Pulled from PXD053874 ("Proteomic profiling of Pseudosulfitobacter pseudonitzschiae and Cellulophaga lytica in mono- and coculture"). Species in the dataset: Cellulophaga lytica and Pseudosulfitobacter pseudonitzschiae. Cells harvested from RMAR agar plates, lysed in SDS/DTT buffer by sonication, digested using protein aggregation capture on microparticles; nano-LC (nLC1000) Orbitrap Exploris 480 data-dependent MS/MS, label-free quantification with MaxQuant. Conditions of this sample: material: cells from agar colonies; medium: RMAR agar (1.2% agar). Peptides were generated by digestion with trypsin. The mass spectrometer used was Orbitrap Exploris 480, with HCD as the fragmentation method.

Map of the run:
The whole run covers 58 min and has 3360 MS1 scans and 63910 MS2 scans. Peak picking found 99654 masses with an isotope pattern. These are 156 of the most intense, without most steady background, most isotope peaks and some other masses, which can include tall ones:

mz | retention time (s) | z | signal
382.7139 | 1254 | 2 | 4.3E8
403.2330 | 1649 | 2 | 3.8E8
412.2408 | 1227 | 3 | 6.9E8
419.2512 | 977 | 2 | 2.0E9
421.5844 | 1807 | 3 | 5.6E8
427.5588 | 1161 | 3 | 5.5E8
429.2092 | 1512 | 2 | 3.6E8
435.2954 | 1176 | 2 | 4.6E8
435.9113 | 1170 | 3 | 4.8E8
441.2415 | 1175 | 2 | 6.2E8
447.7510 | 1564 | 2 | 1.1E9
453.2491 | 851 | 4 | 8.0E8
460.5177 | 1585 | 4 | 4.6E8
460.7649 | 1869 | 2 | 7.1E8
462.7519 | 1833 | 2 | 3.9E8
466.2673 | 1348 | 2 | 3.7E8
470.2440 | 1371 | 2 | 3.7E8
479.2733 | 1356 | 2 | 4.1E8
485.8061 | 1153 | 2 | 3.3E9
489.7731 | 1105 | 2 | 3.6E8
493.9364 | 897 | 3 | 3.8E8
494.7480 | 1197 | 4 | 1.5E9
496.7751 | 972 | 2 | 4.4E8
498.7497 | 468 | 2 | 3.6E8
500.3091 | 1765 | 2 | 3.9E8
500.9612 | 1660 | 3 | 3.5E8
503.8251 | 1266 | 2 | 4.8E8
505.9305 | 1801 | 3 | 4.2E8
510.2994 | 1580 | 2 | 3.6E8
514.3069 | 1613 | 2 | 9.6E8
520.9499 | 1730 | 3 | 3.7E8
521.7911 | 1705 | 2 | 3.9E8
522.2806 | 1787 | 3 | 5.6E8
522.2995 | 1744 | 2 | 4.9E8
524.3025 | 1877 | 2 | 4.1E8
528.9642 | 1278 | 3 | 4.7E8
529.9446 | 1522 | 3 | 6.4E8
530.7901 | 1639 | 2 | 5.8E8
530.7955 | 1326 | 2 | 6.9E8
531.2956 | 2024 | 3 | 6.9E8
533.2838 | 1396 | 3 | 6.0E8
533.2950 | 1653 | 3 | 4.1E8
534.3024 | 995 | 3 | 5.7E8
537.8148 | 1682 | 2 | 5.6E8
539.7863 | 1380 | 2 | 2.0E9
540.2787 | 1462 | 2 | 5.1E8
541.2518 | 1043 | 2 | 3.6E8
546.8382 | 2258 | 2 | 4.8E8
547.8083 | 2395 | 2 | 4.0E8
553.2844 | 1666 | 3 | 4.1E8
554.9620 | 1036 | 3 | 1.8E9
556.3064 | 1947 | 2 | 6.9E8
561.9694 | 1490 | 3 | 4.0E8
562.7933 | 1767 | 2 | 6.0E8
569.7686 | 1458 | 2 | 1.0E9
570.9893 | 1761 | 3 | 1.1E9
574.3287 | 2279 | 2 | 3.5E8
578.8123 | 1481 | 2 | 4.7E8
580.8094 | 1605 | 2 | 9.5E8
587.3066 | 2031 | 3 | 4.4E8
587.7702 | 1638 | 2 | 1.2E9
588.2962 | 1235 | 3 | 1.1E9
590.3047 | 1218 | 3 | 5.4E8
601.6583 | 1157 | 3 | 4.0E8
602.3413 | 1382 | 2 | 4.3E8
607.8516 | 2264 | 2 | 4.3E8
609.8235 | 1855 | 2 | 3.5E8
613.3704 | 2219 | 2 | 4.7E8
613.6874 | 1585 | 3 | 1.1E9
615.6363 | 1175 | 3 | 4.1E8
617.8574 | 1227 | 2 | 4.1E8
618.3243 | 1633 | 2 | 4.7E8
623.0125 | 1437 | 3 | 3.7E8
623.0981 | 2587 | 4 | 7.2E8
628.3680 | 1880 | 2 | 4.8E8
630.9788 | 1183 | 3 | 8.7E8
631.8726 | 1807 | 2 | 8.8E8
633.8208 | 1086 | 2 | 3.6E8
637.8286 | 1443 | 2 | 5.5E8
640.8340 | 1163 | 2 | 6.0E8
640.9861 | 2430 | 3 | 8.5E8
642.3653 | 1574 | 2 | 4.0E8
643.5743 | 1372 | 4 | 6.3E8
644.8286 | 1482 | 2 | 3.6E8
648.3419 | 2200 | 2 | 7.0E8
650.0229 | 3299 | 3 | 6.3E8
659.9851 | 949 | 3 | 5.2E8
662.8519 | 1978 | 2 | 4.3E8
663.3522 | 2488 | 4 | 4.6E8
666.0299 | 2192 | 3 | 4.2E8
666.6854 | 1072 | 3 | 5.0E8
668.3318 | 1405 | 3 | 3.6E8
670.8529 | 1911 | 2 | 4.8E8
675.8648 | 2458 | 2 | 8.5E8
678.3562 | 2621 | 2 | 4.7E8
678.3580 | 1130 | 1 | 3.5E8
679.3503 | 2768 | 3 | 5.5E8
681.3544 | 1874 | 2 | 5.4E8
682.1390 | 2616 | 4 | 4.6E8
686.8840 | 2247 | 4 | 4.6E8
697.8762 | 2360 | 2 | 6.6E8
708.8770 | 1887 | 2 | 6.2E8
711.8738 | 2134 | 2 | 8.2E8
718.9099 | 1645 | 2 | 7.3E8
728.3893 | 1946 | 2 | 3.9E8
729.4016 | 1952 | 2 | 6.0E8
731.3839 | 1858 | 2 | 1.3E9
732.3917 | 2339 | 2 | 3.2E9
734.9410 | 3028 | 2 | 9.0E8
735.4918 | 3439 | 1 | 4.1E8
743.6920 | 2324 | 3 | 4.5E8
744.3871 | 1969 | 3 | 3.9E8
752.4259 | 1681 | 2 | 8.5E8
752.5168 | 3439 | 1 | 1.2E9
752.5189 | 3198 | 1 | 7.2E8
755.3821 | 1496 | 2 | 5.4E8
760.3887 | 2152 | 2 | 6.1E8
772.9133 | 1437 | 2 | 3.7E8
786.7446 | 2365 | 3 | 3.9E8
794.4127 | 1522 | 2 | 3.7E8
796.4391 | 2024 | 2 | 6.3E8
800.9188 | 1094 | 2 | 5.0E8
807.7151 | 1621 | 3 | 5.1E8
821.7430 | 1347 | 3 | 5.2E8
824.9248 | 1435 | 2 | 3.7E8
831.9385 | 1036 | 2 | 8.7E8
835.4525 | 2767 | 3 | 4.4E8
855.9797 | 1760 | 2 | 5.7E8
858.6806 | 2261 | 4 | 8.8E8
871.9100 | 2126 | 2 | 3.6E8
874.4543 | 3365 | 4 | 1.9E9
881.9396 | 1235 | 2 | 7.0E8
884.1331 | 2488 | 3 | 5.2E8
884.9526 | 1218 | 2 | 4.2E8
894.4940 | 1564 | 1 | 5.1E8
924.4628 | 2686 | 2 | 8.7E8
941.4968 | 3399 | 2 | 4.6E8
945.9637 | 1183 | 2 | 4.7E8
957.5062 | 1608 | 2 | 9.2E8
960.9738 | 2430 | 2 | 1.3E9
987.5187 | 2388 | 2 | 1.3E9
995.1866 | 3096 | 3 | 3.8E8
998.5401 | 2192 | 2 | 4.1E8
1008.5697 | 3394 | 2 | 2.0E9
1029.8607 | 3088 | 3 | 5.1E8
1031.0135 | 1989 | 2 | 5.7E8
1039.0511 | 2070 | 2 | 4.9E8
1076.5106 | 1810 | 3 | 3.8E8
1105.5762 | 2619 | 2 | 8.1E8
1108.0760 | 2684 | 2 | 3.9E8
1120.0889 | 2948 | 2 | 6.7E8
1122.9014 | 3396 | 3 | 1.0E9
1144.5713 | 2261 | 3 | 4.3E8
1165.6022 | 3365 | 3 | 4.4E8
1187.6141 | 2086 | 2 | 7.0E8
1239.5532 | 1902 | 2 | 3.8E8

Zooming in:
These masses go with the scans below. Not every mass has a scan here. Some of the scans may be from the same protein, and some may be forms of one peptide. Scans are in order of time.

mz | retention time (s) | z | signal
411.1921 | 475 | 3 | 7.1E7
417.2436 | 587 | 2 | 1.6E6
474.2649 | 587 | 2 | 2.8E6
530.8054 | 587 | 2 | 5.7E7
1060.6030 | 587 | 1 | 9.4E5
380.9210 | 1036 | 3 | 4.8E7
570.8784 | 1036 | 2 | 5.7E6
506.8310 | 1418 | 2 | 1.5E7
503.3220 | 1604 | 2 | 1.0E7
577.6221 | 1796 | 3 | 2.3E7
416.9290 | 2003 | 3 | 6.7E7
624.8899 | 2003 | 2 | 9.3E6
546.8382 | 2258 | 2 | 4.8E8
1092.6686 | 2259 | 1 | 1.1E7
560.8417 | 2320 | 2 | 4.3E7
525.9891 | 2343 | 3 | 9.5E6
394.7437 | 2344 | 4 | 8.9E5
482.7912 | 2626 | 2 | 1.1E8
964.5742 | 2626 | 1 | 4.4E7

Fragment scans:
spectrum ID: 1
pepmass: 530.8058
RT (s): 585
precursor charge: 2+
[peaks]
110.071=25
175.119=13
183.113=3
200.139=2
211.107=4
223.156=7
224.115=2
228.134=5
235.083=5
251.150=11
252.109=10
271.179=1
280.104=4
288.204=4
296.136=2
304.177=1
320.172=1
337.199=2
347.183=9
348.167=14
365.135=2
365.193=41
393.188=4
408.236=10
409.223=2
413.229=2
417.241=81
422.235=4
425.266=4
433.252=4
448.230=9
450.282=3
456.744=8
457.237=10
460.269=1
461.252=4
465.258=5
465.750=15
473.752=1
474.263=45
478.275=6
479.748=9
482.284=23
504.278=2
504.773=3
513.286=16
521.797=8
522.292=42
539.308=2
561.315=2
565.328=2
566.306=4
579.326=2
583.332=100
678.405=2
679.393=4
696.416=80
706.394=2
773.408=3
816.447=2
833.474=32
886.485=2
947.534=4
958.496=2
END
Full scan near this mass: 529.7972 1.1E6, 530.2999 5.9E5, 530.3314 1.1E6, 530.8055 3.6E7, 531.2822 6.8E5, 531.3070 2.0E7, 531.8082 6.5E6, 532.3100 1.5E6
Top hit: INHLTGHLR
Confidence: 0.99
Source protein: Small ribosomal subunit protein uS15 (rpsO, F0RB85)
Labelled peaks: 175.119 y1, 288.204 y2, 425.266 y3, 482.284 y4, 583.332 y5, 696.416 y6, 833.474 y7, 417.241 y7++, 474.263 y8++, 228.134 b2, 365.193 b3, 478.275 b4, 579.326 b5, 773.408 b7, 886.485 b8, 271.179 y2-NH3, 408.236 y3-NH3, 465.258 y4-NH3, 566.306 y5-NH3, 678.405 y6-H2O, 679.393 y6-NH3, 816.447 y7-NH3, 465.750 y8-NH3++, 211.107 b2-NH3, 347.183 b3-H2O, 348.167 b3-NH3, 460.269 b4-H2O, 461.252 b4-NH3, 561.315 b5-H2O, 200.139 a2, 337.199 a3, 450.282 a4, 521.797 parent-H2O++, 522.292 parent-NH3++, 223.156 internal HL-CO, 224.115 internal NH-CO, 251.150 internal HL, 252.109 internal NH, 296.136 internal TGH, 409.223 internal HLTG, 110.071 Imm-H

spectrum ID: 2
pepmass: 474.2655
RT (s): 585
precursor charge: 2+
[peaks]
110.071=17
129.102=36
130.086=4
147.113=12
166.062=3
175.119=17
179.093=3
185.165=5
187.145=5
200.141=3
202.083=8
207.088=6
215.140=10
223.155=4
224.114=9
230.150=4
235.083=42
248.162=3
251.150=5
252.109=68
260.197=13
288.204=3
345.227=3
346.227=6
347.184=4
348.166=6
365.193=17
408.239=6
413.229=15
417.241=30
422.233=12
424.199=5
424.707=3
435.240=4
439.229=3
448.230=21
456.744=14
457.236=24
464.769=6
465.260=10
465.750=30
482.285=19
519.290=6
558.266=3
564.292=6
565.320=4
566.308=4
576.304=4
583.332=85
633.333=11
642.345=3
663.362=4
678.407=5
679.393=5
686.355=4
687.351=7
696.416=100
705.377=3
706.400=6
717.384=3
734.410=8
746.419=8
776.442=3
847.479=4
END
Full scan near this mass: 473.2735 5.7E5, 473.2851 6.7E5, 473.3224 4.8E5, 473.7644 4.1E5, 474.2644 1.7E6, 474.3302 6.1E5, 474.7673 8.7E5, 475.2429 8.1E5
Against scan 1, the neutral mass is about 113.08 Da lighter. The two peak together, so the shorter may have broken off the longer in the ion source. Shared peaks include scan 1's y1, y2, y4, y5, y6 and y7++. Shifted by that mass: that scan's b3 to 252.109 (b2 here), b4 to 365.193 (b3 here).
Top hit: NHLTGHLR
Confidence: 0.99
Source protein: Small ribosomal subunit protein uS15 (rpsO, F0RB85)
Labelled peaks: 175.119 y1, 288.204 y2, 482.285 y4, 583.332 y5, 696.416 y6, 417.241 y7++, 252.109 b2, 365.193 b3, 408.239 y3-NH3, 565.320 y5-H2O, 566.308 y5-NH3, 678.407 y6-H2O, 679.393 y6-NH3, 235.083 b2-NH3, 347.184 b3-H2O, 348.166 b3-NH3, 448.230 b4-H2O, 224.114 a2, 465.260 parent-H2O++, 465.750 parent-NH3++, 187.145 internal LT-CO, 215.140 internal LT, 223.155 internal HL-CO, 251.150 internal HL, 110.071 Imm-H

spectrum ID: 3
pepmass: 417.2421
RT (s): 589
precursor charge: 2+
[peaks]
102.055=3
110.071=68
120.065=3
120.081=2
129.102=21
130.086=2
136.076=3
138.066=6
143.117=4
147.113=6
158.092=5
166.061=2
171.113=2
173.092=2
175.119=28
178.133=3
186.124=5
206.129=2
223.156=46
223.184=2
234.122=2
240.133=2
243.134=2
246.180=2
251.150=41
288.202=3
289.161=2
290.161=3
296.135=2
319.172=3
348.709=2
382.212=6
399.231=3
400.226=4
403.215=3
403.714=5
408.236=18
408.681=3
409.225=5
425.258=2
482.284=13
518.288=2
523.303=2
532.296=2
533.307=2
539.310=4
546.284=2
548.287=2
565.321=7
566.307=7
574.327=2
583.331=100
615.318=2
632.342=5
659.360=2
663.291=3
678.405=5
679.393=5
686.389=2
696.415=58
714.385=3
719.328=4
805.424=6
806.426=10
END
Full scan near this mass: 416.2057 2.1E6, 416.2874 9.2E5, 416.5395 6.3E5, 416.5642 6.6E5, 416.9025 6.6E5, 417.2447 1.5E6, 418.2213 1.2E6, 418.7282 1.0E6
Relative to scan 2, the neutral mass is about 114.05 Da lighter. The two peak together, so the shorter may have broken off the longer in the ion source. The peaks in common include that scan's y1, y2, y4, y5 and y6. Moved by the same mass: scan 2's b3 to 251.150 (b2 here).
Top hit: HLTGHLR
Confidence: 0.99
Source protein: Small ribosomal subunit protein uS15 (rpsO, F0RB85)
Labelled peaks: 175.119 y1, 288.202 y2, 425.258 y3, 482.284 y4, 583.331 y5, 696.415 y6, 348.709 y6++, 251.150 b2, 409.225 b4, 546.284 b5, 659.360 b6, 158.092 y1-NH3, 565.321 y5-H2O, 566.307 y5-NH3, 678.405 y6-H2O, 679.393 y6-NH3, 223.156 a2, 408.236 parent-H2O++, 296.135 internal TGH, 110.071 Imm-H

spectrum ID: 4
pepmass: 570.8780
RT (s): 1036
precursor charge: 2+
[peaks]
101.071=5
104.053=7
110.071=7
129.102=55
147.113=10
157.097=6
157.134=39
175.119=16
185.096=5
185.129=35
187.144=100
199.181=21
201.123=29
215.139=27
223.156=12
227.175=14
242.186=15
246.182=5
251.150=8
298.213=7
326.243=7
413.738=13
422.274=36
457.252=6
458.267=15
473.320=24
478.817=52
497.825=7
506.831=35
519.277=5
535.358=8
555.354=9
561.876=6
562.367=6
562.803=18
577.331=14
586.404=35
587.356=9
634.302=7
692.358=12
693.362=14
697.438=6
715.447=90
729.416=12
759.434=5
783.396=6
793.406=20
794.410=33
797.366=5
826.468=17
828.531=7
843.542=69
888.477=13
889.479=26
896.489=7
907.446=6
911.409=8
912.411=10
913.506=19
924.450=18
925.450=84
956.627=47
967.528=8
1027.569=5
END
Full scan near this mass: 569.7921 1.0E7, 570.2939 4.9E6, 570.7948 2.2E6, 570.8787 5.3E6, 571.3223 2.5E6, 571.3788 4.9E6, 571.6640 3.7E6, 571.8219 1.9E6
Top hit: AIIKELGIRK
Confidence: 0.99
Source protein: Small ribosomal subunit protein uS15 (rpsO, F0RB85)
Labelled peaks: 147.113 y1, 473.320 y4, 586.404 y5, 715.447 y6, 843.542 y7, 422.274 y7++, 956.627 y8, 478.817 y8++, 535.358 y9++, 185.129 b2, 298.213 b3, 555.354 b5, 497.825 b9++, 129.102 y1-H2O, 697.438 y6-H2O, 157.134 a2, 561.876 parent-H2O++, 562.367 parent-NH3++
Probable second peptide in the scan: TIMTDTTVTR (2+, m/z 569.79): 175.119 y1, 215.139 b2, 577.331 y5, 692.358 y6, 793.406 y7, 924.450 y8

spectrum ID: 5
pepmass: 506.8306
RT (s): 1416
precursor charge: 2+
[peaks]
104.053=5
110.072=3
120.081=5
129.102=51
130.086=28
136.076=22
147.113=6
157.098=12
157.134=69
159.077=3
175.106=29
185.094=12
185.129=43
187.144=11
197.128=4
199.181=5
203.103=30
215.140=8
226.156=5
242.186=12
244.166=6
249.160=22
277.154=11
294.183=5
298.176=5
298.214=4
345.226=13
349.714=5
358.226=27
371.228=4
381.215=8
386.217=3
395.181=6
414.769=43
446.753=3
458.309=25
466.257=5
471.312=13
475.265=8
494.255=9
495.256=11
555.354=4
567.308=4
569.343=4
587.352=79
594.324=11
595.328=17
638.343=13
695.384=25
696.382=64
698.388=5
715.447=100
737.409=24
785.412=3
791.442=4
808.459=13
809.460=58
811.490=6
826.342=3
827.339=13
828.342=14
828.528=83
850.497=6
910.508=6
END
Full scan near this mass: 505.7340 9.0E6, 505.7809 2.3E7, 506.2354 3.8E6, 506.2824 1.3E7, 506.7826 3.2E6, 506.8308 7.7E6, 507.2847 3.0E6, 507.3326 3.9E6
Against scan 4, the neutral mass is about 128.09 Da lighter. Shared peaks include scan 4's b2, b3 and b5. Moved by the same mass, divided by the ion's charge: that scan's y4 to 345.226 (y3 here), y5 to 458.309 (y4 here), y6 to 587.352 (y5 here), y7 to 715.447 (y6 here), y7++ to 358.226 (y6++ here).
Top hit: AIIKELGIR
Confidence: 0.99
Source protein: Small ribosomal subunit protein uS15 (rpsO, F0RB85)
Labelled peaks: 345.226 y3, 458.309 y4, 587.352 y5, 294.183 y5++, 715.447 y6, 358.226 y6++, 828.528 y7, 414.769 y7++, 471.312 y8++, 185.129 b2, 298.214 b3, 555.354 b5, 569.343 y5-H2O, 349.714 y6-NH3++, 157.134 a2, 242.186 internal IK, 371.228 internal IKE
Probable second peptide in the scan: YLVAWHPK (2+, m/z 507.28): 147.113 y1, 244.166 y2, 277.154 b2, 567.308 y4, 638.343 y5, 737.409 y6, 850.497 y7

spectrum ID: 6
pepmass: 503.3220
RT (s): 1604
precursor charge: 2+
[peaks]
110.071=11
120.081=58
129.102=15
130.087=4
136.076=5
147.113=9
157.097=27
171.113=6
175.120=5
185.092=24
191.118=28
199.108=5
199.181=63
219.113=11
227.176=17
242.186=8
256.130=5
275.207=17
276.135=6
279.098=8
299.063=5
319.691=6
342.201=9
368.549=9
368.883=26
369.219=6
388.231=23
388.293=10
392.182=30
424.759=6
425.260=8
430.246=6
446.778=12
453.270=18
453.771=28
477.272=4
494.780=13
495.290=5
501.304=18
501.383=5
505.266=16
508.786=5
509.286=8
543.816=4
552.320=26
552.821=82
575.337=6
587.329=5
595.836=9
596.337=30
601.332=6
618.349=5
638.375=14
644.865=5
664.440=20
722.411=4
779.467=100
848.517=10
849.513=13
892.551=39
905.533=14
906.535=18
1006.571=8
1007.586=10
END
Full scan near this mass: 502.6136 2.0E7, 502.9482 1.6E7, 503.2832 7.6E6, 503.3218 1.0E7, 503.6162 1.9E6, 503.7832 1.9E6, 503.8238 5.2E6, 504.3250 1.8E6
Top hit: LLDYLIKK
Confidence: 0.99
Source protein: Small ribosomal subunit protein uS15 (rpsO, F0RB85)
Labelled peaks: 147.113 y1, 275.207 y2, 388.293 y3, 664.440 y5, 779.467 y6, 892.551 y7, 446.778 y7++, 227.176 b2, 342.201 b3, 505.266 b4, 618.349 b5, 129.102 y1-H2O, 130.087 y1-NH3, 199.181 a2, 477.272 a4, 392.182 internal LDY, 136.076 Imm-Y

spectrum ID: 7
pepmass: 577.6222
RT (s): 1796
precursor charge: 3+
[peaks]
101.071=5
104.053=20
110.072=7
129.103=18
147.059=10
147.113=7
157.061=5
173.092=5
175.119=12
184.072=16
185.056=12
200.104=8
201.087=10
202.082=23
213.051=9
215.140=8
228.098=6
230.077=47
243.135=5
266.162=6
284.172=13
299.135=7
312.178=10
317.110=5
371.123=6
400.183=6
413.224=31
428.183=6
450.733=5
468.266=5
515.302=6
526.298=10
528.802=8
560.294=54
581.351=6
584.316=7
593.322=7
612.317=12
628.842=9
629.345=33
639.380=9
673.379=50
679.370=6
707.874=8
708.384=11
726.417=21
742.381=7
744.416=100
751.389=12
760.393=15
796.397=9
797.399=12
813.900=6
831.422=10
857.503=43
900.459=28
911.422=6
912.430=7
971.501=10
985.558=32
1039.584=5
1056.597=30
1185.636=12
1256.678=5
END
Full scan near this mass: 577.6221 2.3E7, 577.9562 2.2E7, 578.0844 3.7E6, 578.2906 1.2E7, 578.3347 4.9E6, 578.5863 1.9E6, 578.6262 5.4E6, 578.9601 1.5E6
Top hit: NDSGTAEAQIALFTHR
Confidence: 0.99
Source protein: Small ribosomal subunit protein uS15 (rpsO, F0RB85)
Labelled peaks: 175.119 y1, 312.178 y2, 413.224 y3, 560.294 y4, 673.379 y5, 744.416 y6, 857.503 y7, 985.558 y8, 1056.597 y9, 528.802 y9++, 1185.636 y10, 593.322 y10++, 1256.678 y11, 628.842 y11++, 679.370 y12++, 707.874 y13++, 751.389 y14++, 230.077 b2, 317.110 b3, 584.316 y10-H2O++, 742.381 y14-H2O++, 213.051 b2-NH3, 202.082 a2, 173.092 internal TA, 200.104 internal AQ, 201.087 internal AE, 400.183 internal AEAQ, 101.071 Imm-Q, 110.072 Imm-H

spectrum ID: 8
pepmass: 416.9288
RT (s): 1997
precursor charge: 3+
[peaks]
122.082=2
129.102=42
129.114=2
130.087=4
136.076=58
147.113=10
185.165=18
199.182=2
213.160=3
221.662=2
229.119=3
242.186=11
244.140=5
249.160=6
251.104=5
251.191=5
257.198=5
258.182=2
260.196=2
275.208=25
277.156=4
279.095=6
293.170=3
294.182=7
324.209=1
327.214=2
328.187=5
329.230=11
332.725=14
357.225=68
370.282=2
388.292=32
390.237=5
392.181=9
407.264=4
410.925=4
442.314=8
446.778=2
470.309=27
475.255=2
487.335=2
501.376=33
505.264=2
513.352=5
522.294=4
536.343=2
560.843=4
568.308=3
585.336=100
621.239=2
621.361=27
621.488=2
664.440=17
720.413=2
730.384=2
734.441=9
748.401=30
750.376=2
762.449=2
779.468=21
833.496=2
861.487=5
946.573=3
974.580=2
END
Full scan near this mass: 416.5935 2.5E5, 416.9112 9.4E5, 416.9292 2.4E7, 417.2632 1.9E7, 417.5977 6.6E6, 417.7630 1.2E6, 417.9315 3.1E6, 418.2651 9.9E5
Relative to scan 6, the neutral mass is about 243.14 Da heavier. Shared peaks include scan 6's y1, y2, y3, y5, y6 and y7++. Shifted by that mass: that scan's b2 to 470.309 (b4 here), b3 to 585.336 (b5 here), b4 to 748.401 (b6 here), b5 to 861.487 (b7 here).
Top hit: RSLLDYLIKK
Confidence: 0.99
Source protein: Small ribosomal subunit protein uS15 (rpsO, F0RB85)
Labelled peaks: 147.113 y1, 275.208 y2, 388.292 y3, 501.376 y4, 251.191 y4++, 664.440 y5, 332.725 y5++, 779.468 y6, 390.237 y6++, 446.778 y7++, 244.140 b2, 357.225 b3, 470.309 b4, 585.336 b5, 293.170 b5++, 748.401 b6, 861.487 b7, 129.102 y1-H2O, 130.087 y1-NH3, 257.198 y2-H2O, 258.182 y2-NH3, 370.282 y3-H2O, 324.209 y5-NH3++, 568.308 b5-NH3, 730.384 b6-H2O, 129.114 a1, 329.230 a3, 442.314 a4, 410.925 parent-H2O+++, 229.119 internal LD, 242.186 internal IK, 249.160 internal YL-CO, 251.104 internal DY-CO, 277.156 internal YL, 279.095 internal DY, 392.181 internal LDY, 505.264 internal LLDY, 136.076 Imm-Y

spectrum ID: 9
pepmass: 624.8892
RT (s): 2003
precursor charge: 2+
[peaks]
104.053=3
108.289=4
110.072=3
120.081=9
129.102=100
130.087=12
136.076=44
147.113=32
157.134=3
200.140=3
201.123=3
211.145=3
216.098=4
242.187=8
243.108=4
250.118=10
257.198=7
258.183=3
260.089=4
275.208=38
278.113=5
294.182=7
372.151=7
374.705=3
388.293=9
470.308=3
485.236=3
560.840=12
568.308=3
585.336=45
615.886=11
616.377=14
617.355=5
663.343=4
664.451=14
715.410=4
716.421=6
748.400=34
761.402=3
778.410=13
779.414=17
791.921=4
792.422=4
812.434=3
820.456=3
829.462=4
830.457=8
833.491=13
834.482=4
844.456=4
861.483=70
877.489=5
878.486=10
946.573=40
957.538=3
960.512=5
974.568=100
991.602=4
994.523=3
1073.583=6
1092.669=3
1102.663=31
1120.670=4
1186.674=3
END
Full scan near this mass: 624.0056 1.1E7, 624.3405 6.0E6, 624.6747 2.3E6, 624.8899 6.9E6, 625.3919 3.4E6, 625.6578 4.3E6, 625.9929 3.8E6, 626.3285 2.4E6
The same neutral mass as scan 8, at another charge and at about the same time. Shared peaks include that scan's b4, b5, b6, b7, y1, y2 and y3.
Top hit: RSLLDYLIKK
Confidence: 0.99
Source protein: Small ribosomal subunit protein uS15 (rpsO, F0RB85)
Labelled peaks: 147.113 y1, 275.208 y2, 388.293 y3, 1092.669 y9, 470.308 b4, 585.336 b5, 748.400 b6, 374.705 b6++, 861.483 b7, 974.568 b8, 1102.663 b9, 129.102 y1-H2O, 130.087 y1-NH3, 257.198 y2-H2O, 258.183 y2-NH3, 568.308 b5-NH3, 844.456 b7-NH3, 957.538 b8-NH3, 833.491 a7, 946.573 a8, 615.886 parent-H2O++, 616.377 parent-NH3++, 201.123 internal SL, 242.187 internal IK, 136.076 Imm-Y

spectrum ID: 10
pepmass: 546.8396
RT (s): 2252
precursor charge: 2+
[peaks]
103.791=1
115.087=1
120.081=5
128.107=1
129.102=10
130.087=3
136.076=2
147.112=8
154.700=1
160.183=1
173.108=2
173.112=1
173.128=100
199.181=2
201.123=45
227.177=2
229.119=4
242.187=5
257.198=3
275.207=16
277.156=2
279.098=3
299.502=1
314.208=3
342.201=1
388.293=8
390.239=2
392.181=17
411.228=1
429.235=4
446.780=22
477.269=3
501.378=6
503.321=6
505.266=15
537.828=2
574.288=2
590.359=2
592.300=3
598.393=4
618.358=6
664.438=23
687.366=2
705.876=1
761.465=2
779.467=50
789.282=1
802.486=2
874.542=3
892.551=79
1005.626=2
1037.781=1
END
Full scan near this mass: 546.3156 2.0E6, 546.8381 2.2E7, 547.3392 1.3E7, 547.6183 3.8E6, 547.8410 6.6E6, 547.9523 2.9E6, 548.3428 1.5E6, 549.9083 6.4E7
Against scan 6, the neutral mass is about 87.04 Da heavier. Recurring here: that scan's y1, y2, y3, y5, y6, y7 and y7++. Shifted by that mass: scan 6's b2 to 314.208 (b3 here), b3 to 429.235 (b4 here), b4 to 592.300 (b5 here).
Top hit: SLLDYLIKK
Confidence: 0.99
Source protein: Small ribosomal subunit protein uS15 (rpsO, F0RB85)
Labelled peaks: 147.112 y1, 275.207 y2, 388.293 y3, 501.378 y4, 664.438 y5, 779.467 y6, 390.239 y6++, 892.551 y7, 446.780 y7++, 1005.626 y8, 503.321 y8++, 201.123 b2, 314.208 b3, 429.235 b4, 592.300 b5, 129.102 y1-H2O, 130.087 y1-NH3, 257.198 y2-H2O, 761.465 y6-H2O, 874.542 y7-H2O, 411.228 b4-H2O, 574.288 b5-H2O, 687.366 b6-H2O, 173.128 a2, 537.828 parent-H2O++, 199.181 internal LL-CO, 227.177 internal LL, 229.119 internal LD, 242.187 internal IK, 277.156 internal YL, 279.098 internal DY, 342.201 internal LLD, 392.181 internal LDY, 505.266 internal LLDY, 136.076 Imm-Y

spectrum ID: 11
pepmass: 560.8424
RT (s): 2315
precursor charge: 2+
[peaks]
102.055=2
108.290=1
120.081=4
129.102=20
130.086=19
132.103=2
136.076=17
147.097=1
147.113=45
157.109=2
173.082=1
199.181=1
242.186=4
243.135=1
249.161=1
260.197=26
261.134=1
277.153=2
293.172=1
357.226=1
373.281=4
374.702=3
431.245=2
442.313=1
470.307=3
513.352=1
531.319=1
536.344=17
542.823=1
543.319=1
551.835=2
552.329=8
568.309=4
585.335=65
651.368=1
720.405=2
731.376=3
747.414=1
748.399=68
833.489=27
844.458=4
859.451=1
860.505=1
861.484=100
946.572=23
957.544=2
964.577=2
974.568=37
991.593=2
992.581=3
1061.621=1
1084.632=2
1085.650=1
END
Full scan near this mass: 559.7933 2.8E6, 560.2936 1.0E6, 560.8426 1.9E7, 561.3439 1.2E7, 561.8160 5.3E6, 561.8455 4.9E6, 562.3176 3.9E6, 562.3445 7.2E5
Relative to scan 9, this peptide measures about 128.09 Da lighter. Shared peaks include that scan's b4, b5, b6, b6++, b7, b8 and y1. Shifted by that mass: scan 9's y3 to 260.197 (y2 here), y9 to 964.577 (y8 here).
Top hit: RSLLDYLIK
Confidence: 0.99
Source protein: Small ribosomal subunit protein uS15 (rpsO, F0RB85)
Labelled peaks: 147.113 y1, 260.197 y2, 373.281 y3, 536.344 y4, 651.368 y5, 964.577 y8, 357.226 b3, 470.307 b4, 585.335 b5, 293.172 b5++, 748.399 b6, 374.702 b6++, 861.484 b7, 431.245 b7++, 974.568 b8, 129.102 y1-H2O, 130.086 y1-NH3, 242.186 y2-H2O, 860.505 y7-NH3, 568.309 b5-NH3, 731.376 b6-NH3, 844.458 b7-NH3, 957.544 b8-NH3, 442.313 a4, 720.405 a6, 833.489 a7, 946.572 a8, 551.835 parent-H2O++, 552.329 parent-NH3++, 249.161 internal YL-CO, 277.153 internal YL, 136.076 Imm-Y

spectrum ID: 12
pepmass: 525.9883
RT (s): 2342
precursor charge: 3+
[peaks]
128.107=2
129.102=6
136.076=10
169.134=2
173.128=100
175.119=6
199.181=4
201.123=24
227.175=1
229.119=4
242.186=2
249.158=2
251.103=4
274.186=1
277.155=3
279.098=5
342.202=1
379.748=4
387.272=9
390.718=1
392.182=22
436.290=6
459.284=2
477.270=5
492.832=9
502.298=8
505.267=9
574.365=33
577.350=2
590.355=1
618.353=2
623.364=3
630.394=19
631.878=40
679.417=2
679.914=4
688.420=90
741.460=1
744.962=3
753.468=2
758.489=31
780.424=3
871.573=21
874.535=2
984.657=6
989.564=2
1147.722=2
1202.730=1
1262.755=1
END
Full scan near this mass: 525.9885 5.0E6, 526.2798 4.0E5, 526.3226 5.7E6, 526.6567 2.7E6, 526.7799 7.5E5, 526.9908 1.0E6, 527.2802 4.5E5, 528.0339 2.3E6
Compared with scan 10, this peptide measures about 483.28 Da heavier. Recurring here: that scan's b2. Moved by the same mass: that scan's y1 to 630.394 (y5 here), y2 to 758.489 (y6 here), y3 to 871.573 (y7 here), y4 to 984.657 (y8 here), y5 to 1147.722 (y9 here).
Top hit: SLLDYLIKKDIVR
Confidence: 0.99
Source protein: Small ribosomal subunit protein uS15 (rpsO, F0RB85)
Labelled peaks: 175.119 y1, 274.186 y2, 387.272 y3, 502.298 y4, 630.394 y5, 758.489 y6, 379.748 y6++, 871.573 y7, 436.290 y7++, 984.657 y8, 492.832 y8++, 1147.722 y9, 574.365 y9++, 1262.755 y10, 631.878 y10++, 688.420 y11++, 459.284 y11+++, 744.962 y12++, 201.123 b2, 741.460 y6-NH3, 623.364 y10-NH3++, 679.417 y11-H2O++, 173.128 a2, 199.181 internal LL-CO, 227.175 internal LL, 229.119 internal LD, 242.186 internal IK, 249.158 internal YL-CO, 251.103 internal DY-CO, 277.155 internal YL, 279.098 internal DY, 342.202 internal LLD, 392.182 internal LDY, 505.267 internal LLDY, 136.076 Imm-Y, 679.914 y11-H2O++ 13C

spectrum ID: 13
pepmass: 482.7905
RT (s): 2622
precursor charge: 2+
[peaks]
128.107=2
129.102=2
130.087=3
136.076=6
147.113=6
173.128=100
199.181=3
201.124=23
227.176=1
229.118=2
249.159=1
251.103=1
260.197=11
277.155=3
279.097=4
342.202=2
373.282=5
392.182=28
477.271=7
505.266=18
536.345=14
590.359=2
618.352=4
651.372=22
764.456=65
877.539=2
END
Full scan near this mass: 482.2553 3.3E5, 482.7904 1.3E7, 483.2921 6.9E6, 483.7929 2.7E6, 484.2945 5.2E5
Compared with scan 10, the neutral mass is about 128.10 Da lighter. Shared peaks include scan 10's b2 and y1. Moved by the same mass: scan 10's y3 to 260.197 (y2 here), y4 to 373.282 (y3 here), y5 to 536.345 (y4 here), y6 to 651.372 (y5 here), y7 to 764.456 (y6 here).
Top hit: SLLDYLIK
Confidence: 0.99
Source protein: Small ribosomal subunit protein uS15 (rpsO, F0RB85)
Labelled peaks: 147.113 y1, 260.197 y2, 373.282 y3, 536.345 y4, 651.372 y5, 764.456 y6, 877.539 y7, 201.124 b2, 129.102 y1-H2O, 130.087 y1-NH3, 173.128 a2, 199.181 internal LL-CO, 227.176 internal LL, 229.118 internal LD, 249.159 internal YL-CO, 251.103 internal DY-CO, 277.155 internal YL, 279.097 internal DY, 342.202 internal LLD, 392.182 internal LDY, 505.266 internal LLDY, 136.076 Imm-Y

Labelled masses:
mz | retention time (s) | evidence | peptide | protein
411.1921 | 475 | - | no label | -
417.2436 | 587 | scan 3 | HLTGHLR | rpsO
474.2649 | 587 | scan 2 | NHLTGHLR | rpsO
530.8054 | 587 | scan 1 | INHLTGHLR | rpsO
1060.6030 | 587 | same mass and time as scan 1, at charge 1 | INHLTGHLR | rpsO
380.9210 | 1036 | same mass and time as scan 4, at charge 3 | AIIKELGIRK | rpsO
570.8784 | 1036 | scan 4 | AIIKELGIRK | rpsO
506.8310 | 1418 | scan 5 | AIIKELGIR | rpsO
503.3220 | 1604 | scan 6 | LLDYLIKK | rpsO
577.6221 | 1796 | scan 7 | NDSGTAEAQIALFTHR | rpsO
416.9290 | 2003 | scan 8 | RSLLDYLIKK | rpsO
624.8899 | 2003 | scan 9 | RSLLDYLIKK | rpsO
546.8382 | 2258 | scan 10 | SLLDYLIKK | rpsO
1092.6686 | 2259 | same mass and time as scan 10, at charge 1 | SLLDYLIKK | rpsO
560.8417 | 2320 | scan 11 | RSLLDYLIK | rpsO
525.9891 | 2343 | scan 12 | SLLDYLIKKDIVR | rpsO
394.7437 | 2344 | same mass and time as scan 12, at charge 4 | SLLDYLIKKDIVR | rpsO
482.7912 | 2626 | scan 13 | SLLDYLIK | rpsO
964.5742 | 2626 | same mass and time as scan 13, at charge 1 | SLLDYLIK | rpsO

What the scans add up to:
- Scans 1, 2, 3, 4, 5, 6, 7, 8, 9, 10, 11, 12 and 13: 12 peptides of Small ribosomal subunit protein uS15 (rpsO, F0RB85). These scans cover residues 20-44, 64-77 and 80-89 of its 89 residues.